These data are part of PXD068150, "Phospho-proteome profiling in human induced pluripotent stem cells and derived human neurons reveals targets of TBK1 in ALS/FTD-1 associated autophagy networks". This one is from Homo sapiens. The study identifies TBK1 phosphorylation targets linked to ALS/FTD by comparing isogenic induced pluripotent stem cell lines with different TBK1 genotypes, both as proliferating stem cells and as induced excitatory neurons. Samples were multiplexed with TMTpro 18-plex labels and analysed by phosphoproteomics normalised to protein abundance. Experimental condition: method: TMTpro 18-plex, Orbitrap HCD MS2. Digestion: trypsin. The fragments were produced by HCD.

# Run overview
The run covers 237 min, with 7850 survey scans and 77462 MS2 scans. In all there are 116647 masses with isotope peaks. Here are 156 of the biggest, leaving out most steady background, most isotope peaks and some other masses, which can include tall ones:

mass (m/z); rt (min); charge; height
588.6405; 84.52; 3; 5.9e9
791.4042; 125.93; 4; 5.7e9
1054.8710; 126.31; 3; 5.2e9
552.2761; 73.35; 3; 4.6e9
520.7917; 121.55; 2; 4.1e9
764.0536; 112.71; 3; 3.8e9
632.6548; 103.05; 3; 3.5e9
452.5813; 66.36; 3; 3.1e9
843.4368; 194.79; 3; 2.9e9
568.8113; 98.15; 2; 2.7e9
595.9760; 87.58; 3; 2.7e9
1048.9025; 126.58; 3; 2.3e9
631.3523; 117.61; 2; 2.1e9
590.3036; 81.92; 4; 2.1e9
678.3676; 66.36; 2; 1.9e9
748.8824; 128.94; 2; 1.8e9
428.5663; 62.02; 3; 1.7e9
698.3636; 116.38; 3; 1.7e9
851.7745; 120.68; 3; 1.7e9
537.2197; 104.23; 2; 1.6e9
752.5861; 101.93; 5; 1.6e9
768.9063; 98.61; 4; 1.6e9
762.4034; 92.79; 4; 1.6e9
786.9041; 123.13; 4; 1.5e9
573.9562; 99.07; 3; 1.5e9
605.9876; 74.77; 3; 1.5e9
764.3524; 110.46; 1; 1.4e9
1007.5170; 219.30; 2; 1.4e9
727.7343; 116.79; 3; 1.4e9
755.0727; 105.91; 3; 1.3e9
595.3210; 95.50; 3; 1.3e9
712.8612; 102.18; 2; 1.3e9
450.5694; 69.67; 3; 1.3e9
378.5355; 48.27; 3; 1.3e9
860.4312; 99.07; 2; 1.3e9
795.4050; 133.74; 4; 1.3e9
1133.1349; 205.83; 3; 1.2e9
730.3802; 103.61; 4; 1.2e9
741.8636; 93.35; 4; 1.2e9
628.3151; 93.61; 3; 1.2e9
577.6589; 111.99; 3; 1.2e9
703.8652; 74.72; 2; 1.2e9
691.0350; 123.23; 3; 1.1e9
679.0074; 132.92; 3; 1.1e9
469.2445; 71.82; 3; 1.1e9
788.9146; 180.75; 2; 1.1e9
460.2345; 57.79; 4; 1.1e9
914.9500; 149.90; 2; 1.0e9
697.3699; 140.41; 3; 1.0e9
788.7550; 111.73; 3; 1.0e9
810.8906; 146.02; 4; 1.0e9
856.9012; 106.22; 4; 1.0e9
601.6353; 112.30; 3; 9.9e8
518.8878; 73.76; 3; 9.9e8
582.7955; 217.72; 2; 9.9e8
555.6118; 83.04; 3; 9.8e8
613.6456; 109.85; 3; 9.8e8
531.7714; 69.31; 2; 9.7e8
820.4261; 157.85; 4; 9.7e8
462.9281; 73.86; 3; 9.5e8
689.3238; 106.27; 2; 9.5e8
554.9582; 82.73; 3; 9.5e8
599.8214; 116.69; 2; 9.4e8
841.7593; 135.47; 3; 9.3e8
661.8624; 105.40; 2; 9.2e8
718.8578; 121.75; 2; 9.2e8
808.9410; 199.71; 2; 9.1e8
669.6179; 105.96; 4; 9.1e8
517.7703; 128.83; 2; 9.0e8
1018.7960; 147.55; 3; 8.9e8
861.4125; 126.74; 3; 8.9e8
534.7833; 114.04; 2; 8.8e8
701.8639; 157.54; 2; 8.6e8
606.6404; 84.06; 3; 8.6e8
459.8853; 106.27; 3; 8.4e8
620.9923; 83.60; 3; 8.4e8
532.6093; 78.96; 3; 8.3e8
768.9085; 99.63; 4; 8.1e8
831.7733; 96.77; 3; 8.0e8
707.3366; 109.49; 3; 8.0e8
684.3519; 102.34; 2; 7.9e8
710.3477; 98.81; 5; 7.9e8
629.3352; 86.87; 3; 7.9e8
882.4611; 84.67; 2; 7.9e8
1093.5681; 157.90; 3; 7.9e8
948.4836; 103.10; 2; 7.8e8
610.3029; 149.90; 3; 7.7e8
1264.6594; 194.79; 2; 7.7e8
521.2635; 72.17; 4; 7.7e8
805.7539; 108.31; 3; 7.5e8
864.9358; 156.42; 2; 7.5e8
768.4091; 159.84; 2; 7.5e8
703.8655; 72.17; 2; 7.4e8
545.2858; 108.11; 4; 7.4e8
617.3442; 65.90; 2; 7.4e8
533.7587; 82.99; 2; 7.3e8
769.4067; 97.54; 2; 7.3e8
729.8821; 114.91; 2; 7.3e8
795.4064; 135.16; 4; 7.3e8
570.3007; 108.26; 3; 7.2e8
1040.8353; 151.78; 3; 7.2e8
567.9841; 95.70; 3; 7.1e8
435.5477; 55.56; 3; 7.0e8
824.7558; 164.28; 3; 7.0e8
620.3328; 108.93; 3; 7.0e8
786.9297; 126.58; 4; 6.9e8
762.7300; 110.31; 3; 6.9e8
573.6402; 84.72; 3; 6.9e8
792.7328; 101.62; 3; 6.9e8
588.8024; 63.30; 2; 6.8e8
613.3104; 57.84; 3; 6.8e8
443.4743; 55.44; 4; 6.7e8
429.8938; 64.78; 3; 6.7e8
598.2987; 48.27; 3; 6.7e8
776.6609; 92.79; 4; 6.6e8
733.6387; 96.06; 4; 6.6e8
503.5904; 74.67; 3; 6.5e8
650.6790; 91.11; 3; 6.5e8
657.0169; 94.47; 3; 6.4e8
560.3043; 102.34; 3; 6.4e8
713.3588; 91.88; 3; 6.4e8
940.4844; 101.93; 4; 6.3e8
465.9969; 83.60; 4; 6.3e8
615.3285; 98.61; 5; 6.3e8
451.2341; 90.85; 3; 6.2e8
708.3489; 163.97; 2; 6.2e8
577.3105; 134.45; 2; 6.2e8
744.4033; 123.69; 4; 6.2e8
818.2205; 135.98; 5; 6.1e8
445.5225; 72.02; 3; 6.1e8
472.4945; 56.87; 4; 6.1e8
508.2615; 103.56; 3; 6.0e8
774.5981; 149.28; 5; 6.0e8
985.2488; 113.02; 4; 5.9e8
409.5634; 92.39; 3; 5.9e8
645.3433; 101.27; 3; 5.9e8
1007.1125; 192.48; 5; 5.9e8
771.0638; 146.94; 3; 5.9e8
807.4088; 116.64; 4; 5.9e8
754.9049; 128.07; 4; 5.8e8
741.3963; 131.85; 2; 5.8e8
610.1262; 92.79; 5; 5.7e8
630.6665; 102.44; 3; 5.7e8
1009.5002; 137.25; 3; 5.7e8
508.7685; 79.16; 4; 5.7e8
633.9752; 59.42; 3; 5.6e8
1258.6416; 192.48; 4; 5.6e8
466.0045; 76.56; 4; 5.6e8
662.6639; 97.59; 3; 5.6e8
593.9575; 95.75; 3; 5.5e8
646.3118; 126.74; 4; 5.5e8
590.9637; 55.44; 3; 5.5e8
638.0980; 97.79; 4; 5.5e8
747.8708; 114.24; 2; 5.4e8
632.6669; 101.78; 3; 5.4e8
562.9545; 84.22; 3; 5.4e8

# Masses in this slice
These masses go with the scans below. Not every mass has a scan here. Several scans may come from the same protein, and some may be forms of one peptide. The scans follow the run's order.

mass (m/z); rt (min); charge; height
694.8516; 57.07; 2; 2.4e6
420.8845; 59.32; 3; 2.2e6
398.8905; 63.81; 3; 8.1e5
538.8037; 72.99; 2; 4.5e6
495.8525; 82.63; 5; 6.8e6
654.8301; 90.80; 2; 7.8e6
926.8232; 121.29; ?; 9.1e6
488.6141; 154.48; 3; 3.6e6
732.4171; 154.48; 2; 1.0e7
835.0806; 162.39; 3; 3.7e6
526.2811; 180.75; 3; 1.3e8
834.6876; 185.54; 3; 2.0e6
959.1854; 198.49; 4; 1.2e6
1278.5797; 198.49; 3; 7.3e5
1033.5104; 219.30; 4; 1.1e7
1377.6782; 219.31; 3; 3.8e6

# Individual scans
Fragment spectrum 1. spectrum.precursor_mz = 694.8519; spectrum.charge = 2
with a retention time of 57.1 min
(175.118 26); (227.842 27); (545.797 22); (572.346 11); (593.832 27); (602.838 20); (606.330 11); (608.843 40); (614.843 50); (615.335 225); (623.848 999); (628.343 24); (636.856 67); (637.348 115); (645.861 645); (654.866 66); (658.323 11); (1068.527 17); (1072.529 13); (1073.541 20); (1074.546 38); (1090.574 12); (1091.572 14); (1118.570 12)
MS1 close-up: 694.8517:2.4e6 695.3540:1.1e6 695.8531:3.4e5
Possible peptides: {"(tmtpro)-QRVS(ph)GNTSR": "very weak", "(tmtpro)-QRVSGNTS(ph)R": "very weak", "(tmtpro)-QRVSGNT(ph)SR": "very weak"}
Source protein: Heterogeneous nuclear ribonucleoproteins C1/C2 (HNRNPC, P07910), if the peptide is right
Peaks accounted for, assuming the first: y1 (175.118), b2-NH3 (572.346), p-H3PO4²⁺ (645.861)

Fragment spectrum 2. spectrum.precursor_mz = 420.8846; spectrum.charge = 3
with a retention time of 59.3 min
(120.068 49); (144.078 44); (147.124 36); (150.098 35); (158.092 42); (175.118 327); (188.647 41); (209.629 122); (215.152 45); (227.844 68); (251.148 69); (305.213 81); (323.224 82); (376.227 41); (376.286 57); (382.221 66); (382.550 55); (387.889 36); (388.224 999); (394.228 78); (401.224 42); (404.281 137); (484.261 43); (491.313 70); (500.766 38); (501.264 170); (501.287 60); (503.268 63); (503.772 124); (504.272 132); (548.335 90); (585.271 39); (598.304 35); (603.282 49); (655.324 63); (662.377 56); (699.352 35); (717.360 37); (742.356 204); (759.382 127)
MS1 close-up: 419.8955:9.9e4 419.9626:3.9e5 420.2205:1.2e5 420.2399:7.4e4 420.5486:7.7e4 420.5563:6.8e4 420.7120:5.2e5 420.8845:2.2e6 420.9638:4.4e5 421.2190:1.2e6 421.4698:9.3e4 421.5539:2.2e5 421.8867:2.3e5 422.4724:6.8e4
Possible peptides: {"(tmtpro)-VSGNT(ph)SRR": "moderate", "(tmtpro)-VSGNTS(ph)RR": "very weak"}
Source protein: Heterogeneous nuclear ribonucleoproteins C1/C2 (HNRNPC, P07910)
Peaks accounted for, assuming the first: y1-NH3 (158.092), y1 (175.118), y3²⁺ (209.629), y4-H3PO4²⁺ (251.148), tag ion (305.213), a1 (376.286), p-H3PO4³⁺ (388.224), y3-NH3 (401.224), b1 (404.281), b2 (491.313), y4-H3PO4 (501.287), b3 (548.335), b4 (662.377), y7-H3PO4 (759.382)

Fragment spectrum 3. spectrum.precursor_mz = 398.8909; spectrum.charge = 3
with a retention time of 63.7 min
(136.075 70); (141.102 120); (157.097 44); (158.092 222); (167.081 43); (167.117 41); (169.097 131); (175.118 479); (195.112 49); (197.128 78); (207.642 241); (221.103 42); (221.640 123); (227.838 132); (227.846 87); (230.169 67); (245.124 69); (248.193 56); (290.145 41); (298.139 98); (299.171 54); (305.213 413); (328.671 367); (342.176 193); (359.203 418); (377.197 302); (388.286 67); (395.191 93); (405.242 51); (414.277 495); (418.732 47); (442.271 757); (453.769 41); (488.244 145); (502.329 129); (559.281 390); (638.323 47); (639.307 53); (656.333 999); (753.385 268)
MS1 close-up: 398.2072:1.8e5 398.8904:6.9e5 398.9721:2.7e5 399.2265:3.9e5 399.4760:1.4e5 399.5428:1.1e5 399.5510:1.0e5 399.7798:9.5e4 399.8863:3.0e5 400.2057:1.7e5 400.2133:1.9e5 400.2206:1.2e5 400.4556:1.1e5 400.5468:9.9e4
Possible peptides: {"(tmtpro)-HPPAEPSR": "very strong"}
Source protein: Procollagen galactosyltransferase 1 (COLGALT1, Q8NBJ5)
Peaks accounted for: int PA-CO (141.102), y1-NH3 (158.092), int PP-CO (167.117), int PA (169.097), y1 (175.118), int PP (195.112), b1²⁺ (221.640), y2-NH3 (245.124), int PAE (298.139), tag ion (305.213), y6²⁺ (328.671), y3-NH3 (342.176), y3 (359.203), y7²⁺ (377.197), int PPAE (395.191), a1 (414.277), b5²⁺ (418.732), b1 (442.271), y4 (488.244), y5 (559.281), y6-H2O (638.323), y6-NH3 (639.307), y6 (656.333), y7 (753.385)

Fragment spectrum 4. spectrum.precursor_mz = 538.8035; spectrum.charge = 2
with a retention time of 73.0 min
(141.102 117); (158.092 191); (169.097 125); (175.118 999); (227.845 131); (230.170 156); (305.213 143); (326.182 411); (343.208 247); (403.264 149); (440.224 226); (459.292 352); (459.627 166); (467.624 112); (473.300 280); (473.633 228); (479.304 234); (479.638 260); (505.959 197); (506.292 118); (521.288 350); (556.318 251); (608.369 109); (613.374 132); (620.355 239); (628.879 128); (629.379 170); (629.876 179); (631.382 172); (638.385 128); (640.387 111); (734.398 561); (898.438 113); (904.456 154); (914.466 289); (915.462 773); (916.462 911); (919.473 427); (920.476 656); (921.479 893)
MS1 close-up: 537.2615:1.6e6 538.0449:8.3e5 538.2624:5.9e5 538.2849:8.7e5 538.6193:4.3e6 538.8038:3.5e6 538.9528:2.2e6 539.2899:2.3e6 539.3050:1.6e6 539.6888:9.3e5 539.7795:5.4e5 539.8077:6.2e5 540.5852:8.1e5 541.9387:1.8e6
Possible peptides: {"(tmtpro)-SEVNPAR": "very strong"}
Source protein: Mitotic checkpoint serine/threonine-protein kinase BUB1 (BUB1, O43683)
Peaks accounted for: y1-NH3 (158.092), y1 (175.118), tag ion (305.213), y3-NH3 (326.182), y3 (343.208), y4-NH3 (440.224), b2 (521.288), y5 (556.318), b3 (620.355), b4 (734.398)

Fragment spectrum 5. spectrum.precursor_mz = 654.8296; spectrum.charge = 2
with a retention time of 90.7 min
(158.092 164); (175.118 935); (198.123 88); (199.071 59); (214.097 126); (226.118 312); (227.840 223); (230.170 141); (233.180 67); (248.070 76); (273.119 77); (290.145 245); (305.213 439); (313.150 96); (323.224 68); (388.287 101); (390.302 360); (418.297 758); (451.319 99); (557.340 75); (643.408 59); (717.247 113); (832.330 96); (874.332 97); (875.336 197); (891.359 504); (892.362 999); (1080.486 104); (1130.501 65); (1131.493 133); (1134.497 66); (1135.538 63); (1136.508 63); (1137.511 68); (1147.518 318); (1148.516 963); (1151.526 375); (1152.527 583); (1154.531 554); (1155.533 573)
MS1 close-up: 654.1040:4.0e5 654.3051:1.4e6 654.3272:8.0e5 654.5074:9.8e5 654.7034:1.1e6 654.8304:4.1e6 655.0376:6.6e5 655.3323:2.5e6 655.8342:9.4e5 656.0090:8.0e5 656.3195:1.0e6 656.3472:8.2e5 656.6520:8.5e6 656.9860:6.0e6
Possible peptides: {"(tmtpro)-IPQSC(cam)EDR": "very strong"}
Source protein: TELO2-interacting protein 2 (TTI2, Q6NXR4)
Peaks accounted for: y1-NH3 (158.092), y1 (175.118), y2-NH3 (273.119), y2 (290.145), tag ion (305.213), int PQS (313.150), a1 (390.302), b1 (418.297), b3 (643.408), int PQSC(cam)ED (717.247), y7-NH3 (874.332), y7 (891.359)

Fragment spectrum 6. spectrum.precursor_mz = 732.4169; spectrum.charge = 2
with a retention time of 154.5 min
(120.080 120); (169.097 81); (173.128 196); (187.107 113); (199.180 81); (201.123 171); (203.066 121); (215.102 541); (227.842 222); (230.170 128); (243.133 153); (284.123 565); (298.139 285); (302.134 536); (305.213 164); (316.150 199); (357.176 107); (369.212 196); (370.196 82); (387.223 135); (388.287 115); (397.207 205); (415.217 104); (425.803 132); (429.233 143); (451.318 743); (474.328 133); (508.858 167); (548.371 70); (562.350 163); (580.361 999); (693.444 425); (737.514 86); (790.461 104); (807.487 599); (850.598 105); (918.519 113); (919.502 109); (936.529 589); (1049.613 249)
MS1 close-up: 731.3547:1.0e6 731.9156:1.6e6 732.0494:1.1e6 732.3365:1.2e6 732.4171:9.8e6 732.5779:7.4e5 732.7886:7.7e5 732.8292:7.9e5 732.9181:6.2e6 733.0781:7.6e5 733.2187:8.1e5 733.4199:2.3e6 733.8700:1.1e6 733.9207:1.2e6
Possible peptides: {"VDSLLENLEK(tmtpro)": "very strong"}
Source protein: Heterogeneous nuclear ribonucleoproteins C1/C2 (HNRNPC, P07910) (or a close relative)
Peaks accounted for: int SL-CO (173.128), a2 (187.107), int SL (201.123), int DS (203.066), b2 (215.102), int LE (243.133), b3-H2O (284.123), int DSL-H2O (298.139), b3 (302.134), tag ion (305.213), int DSL (316.150), int LEN (357.176), a4 (387.223), b4-H2O (397.207), b4 (415.217), int DSLL (429.233), y1 (451.318), y2-H2O (562.350), y2 (580.361), y3 (693.444), y4-NH3 (790.461), y4 (807.487), y5-H2O (918.519), y5-NH3 (919.502), y5 (936.529), y6 (1049.613)

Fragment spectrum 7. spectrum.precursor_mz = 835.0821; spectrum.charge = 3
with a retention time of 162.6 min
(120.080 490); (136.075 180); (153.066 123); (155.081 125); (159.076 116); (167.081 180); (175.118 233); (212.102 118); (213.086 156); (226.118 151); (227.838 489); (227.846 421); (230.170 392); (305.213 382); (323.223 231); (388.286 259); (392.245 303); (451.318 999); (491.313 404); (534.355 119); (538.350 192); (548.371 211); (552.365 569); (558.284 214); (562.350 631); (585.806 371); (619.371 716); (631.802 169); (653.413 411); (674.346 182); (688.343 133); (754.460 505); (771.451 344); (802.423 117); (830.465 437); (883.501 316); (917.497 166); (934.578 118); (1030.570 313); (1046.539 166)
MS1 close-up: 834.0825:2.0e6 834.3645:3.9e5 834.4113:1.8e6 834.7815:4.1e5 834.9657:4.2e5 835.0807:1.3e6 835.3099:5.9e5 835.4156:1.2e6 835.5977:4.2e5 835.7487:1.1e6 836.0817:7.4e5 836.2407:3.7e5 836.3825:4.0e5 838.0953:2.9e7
Possible peptides: {"(tmtpro)-SVAGPNSES(ph)M(ox)IFETTTK(tmtpro)": "very strong"}
Source protein: Nuclear pore complex protein Nup133 (NUP133, Q8WUM0)
Peaks accounted for: Imm-F (120.080), int GP (155.081), int PN (212.102), int AGP (226.118), tag ion (305.213), b1 (392.245), y1 (451.318), b2 (491.313), a3 (534.355), y2 (552.365), b3 (562.350), b4 (619.371), y3 (653.413), y4 (754.460), p-H3PO4³⁺ (802.423), b6 (830.465), y5 (883.501), b7 (917.497), y6 (1030.570), b8 (1046.539)

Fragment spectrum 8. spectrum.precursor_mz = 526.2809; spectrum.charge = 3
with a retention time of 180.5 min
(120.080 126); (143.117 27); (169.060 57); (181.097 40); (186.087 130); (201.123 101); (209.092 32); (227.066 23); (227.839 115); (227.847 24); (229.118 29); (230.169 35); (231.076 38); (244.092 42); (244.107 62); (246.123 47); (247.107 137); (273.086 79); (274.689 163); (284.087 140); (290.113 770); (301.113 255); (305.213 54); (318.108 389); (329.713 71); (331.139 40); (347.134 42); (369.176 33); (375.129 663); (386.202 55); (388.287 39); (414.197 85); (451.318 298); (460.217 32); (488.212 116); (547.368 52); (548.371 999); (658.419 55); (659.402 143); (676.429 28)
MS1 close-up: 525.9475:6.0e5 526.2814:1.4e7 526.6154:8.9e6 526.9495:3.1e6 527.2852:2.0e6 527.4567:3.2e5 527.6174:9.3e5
Possible peptides: no reliable match

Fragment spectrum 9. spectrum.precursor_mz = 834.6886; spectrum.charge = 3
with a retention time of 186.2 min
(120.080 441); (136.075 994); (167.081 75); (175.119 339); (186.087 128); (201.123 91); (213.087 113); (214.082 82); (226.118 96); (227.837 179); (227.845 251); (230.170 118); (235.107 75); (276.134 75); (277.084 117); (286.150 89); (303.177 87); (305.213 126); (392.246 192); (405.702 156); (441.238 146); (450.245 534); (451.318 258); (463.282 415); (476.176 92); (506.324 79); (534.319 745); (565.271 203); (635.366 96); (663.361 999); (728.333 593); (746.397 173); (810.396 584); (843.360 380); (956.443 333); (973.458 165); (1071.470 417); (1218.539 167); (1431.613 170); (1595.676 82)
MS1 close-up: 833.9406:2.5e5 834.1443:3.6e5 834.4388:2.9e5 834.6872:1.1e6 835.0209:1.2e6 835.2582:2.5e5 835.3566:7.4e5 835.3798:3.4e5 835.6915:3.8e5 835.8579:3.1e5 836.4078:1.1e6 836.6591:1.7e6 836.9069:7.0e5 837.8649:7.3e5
Possible peptides: {"(tmtpro)-SAAEM(ox)YGSS(ph)FDLDYDFQR": "weak", "(tmtpro)-SAAEM(ox)YGS(ph)SFDLDYDFQR": "weak"}
Source protein: a variant or close relative of Heterogeneous nuclear ribonucleoproteins C1/C2 (HNRNPC, P07910)
Peaks accounted for, assuming the first: Imm-F (120.080), Imm-Y (136.075), y1 (175.119), int FQ (276.134), int EM(ox) (277.084), y2-NH3 (286.150), y2 (303.177), tag ion (305.213), b1 (392.246), y3 (450.245), b2 (463.282), a3 (506.324), b3 (534.319), y4 (565.271), a4 (635.366), b4 (663.361), y5 (728.333), b5-CH4SO (746.397), b5 (810.396), y6 (843.360), y7 (956.443), b6 (973.458), y8 (1071.470), y9 (1218.539), y12-H3PO4 (1431.613)

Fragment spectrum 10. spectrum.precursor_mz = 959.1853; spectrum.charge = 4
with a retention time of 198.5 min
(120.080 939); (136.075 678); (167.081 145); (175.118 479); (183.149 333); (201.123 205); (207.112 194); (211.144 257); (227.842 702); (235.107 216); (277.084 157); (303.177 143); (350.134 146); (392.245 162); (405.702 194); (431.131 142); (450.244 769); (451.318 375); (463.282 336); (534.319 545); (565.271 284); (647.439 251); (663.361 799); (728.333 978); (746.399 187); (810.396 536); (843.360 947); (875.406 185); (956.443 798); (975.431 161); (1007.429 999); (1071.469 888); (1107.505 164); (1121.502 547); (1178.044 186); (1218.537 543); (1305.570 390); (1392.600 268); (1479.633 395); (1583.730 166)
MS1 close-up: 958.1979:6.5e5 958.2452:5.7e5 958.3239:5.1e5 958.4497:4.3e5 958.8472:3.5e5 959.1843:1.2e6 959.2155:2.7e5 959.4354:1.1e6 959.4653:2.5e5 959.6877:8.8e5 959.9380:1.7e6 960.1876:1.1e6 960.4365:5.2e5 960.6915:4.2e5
Possible peptides: {"(tmtpro)-SAAEM(ox)YGSVTEHPS(ph)PSPLLSSSFDLDYDFQR": "weak", "(tmtpro)-SAAEM(ox)YGS(ph)VTEHPSPSPLLSSSFDLDYDFQR": "very weak", "(tmtpro)-SAAEM(ox)YGSVTEHPSPS(ph)PLLSSSFDLDYDFQR": "very weak"}
Source protein: Heterogeneous nuclear ribonucleoproteins C1/C2 (HNRNPC, P07910)
Peaks accounted for, assuming the first: Imm-F (120.080), Imm-Y (136.075), y1 (175.118), int PL-CO (183.149), int VT (201.123), int SF-CO (207.112), int PL (211.144), int SF (235.107), int EM(ox) (277.084), y2 (303.177), int SFD (350.134), b1 (392.245), y3 (450.244), b2 (463.282), b3 (534.319), y4 (565.271), b4 (663.361), y5 (728.333), b5-CH4SO (746.399), b5 (810.396), y6 (843.360), b14-H3PO4²⁺ (875.406), y7 (956.443), b16-H2O²⁺ (1007.429), y8 (1071.469), b18²⁺ (1121.502), b19²⁺ (1178.044), y9 (1218.537), y10 (1305.570), y11 (1392.600), y12 (1479.633), b12 (1583.730)

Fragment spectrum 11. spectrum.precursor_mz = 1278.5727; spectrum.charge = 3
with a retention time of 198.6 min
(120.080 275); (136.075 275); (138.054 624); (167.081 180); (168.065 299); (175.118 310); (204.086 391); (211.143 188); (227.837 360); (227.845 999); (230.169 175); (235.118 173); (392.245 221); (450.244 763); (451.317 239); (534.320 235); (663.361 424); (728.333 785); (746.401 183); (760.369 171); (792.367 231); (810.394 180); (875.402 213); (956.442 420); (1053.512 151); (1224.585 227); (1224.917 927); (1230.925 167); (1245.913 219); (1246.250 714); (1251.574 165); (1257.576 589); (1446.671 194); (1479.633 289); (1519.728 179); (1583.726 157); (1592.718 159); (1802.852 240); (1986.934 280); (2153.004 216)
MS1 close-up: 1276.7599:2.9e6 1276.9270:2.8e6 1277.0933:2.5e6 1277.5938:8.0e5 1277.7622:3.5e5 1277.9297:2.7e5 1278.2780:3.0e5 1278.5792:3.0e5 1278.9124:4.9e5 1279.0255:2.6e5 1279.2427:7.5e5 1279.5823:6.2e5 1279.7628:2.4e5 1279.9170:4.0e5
Possible peptides: {"(tmtpro)-SAAEM(ox)YGSVTEHPS(ph)PSPLLSSSFDLDYDFQR": "strong"}
Source protein: Heterogeneous nuclear ribonucleoproteins C1/C2 (HNRNPC, P07910)
Peaks accounted for: Imm-F (120.080), Imm-Y (136.075), y1 (175.118), int PL (211.143), int HP (235.118), b1 (392.245), y3 (450.244), b3 (534.320), b4 (663.361), y5 (728.333), b5-CH4SO (746.401), b12²⁺ (792.367), b5 (810.394), b14-H3PO4²⁺ (875.402), y7 (956.442), b8-CH4SO (1053.512), p-H3PO4³⁺ (1245.913), p-H3PO4³⁺ isotope (1246.250), b11 (1446.671), y12 (1479.633), b12-CH4SO (1519.728), b12 (1583.726), y13 (1592.718), y15 (1802.852), y17 (1986.934), y19-H3PO4 (2153.004)

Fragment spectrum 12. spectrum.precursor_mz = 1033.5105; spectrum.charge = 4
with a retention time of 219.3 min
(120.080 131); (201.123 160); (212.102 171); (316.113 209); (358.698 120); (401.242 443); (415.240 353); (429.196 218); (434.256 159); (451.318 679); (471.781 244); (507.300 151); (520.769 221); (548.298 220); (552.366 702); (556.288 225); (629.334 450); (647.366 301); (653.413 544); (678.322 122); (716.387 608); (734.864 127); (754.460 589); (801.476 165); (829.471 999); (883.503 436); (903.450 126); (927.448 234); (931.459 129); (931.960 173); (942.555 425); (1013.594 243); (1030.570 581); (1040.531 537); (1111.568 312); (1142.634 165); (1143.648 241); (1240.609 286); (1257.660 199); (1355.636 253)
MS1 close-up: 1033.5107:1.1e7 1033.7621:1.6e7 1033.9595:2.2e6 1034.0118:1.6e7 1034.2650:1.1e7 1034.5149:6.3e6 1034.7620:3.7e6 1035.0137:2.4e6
Compared with scan 7, this peptide measures about 1627.79 Da heavier. Shared peaks include scan 7's y1, y2, y3, y4, y5 and y6.
Possible peptides: {"(tmtpro)-ENVS(ph)ILAEDLEGSLASSVAGPNSESM(ox)IFETTTK(tmtpro)": "very strong"}
Source protein: Nuclear pore complex protein Nup133 (NUP133, Q8WUM0)
Peaks accounted for: Imm-F (120.080), int SL (201.123), int PN (212.102), int AED (316.113), int LAED (429.196), b1 (434.256), y1 (451.318), b2 (548.298), y2 (552.366), b3 (647.366), y3 (653.413), b4-H3PO4 (716.387), y4 (754.460), b5-H3PO4 (829.471), y5 (883.503), b5 (927.448), y14²⁺ (931.459), y14²⁺ isotope (931.960), b6-H3PO4 (942.555), b7-H3PO4 (1013.594), y6 (1030.570), b6 (1040.531), b7 (1111.568), b8-H3PO4 (1142.634), y7 (1143.648), b8 (1240.609), b9-H3PO4 (1257.660), b9 (1355.636)

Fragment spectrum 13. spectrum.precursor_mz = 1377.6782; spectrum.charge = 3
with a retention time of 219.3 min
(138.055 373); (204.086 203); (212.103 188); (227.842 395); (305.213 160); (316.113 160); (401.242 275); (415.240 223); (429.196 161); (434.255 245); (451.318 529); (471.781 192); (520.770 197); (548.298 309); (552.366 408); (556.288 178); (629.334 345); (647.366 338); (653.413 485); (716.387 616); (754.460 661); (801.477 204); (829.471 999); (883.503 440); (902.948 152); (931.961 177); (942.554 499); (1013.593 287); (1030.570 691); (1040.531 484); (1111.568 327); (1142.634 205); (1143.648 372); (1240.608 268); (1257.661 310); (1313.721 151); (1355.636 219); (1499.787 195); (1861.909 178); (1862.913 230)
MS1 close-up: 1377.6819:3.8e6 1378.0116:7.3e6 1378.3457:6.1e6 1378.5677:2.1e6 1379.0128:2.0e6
Same neutral mass as scan 12, in a different charge state and at about the same time. The peaks in common include scan 12's b9, y1, y2, y3, y4, y5, y6 and y7.
Possible peptides: {"(tmtpro)-ENVS(ph)ILAEDLEGSLASSVAGPNSESM(ox)IFETTTK(tmtpro)": "very strong"}
Source protein: Nuclear pore complex protein Nup133 (NUP133, Q8WUM0)
Peaks accounted for: int PN (212.103), tag ion (305.213), int AED (316.113), int LAED (429.196), b1 (434.255), y1 (451.318), b2 (548.298), y2 (552.366), b3 (647.366), y3 (653.413), b4-H3PO4 (716.387), y4 (754.460), b5-H3PO4 (829.471), y5 (883.503), y13²⁺ (902.948), b6-H3PO4 (942.554), b7-H3PO4 (1013.593), y6 (1030.570), b6 (1040.531), b7 (1111.568), b8-H3PO4 (1142.634), y7 (1143.648), b8 (1240.608), b9-H3PO4 (1257.661), y9-CH4SO (1313.721), b9 (1355.636), b11-H3PO4 (1499.787), y14 (1861.909), y14 isotope (1862.913)

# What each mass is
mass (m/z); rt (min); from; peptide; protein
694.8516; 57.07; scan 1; (tmtpro)-QRVS(ph)GNTSR (only a guess); HNRNPC, if the peptide is right
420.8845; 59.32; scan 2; (tmtpro)-VSGNT(ph)SRR (site uncertain); HNRNPC
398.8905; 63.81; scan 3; (tmtpro)-HPPAEPSR; COLGALT1
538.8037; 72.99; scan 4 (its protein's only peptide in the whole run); (tmtpro)-SEVNPAR; BUB1 (rests on one peptide)
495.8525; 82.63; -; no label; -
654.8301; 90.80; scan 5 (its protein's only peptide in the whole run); (tmtpro)-IPQSC(cam)EDR; TTI2 (rests on one peptide)
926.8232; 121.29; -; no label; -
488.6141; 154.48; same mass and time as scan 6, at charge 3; VDSLLENLEK(tmtpro); HNRNPC (or a close relative)
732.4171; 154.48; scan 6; VDSLLENLEK(tmtpro); HNRNPC (or a close relative)
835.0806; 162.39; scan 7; (tmtpro)-SVAGPNSES(ph)M(ox)IFETTTK(tmtpro); NUP133
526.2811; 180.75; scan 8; no label; -
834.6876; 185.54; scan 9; (tmtpro)-SAAEM(ox)YGSS(ph)FDLDYDFQR (site uncertain); a variant or close relative of HNRNPC
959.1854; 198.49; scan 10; (tmtpro)-SAAEM(ox)YGSVTEHPS(ph)PSPLLSSSFDLDYDFQR (site uncertain); HNRNPC
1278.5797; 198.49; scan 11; (tmtpro)-SAAEM(ox)YGSVTEHPS(ph)PSPLLSSSFDLDYDFQR; HNRNPC
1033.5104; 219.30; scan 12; (tmtpro)-ENVS(ph)ILAEDLEGSLASSVAGPNSESM(ox)IFETTTK(tmtpro); NUP133
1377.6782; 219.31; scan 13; (tmtpro)-ENVS(ph)ILAEDLEGSLASSVAGPNSESM(ox)IFETTTK(tmtpro); NUP133

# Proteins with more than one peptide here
- Scans 2, 6, 9, 10 and 11: 4 peptides of Heterogeneous nuclear ribonucleoproteins C1/C2 (HNRNPC, P07910) or of its close relatives. Scan 1 may belong here too.
- Scans 7, 12 and 13: 2 peptides of Nuclear pore complex protein Nup133 (NUP133, Q8WUM0). These scans cover residues 477-509 of its 1156 residues.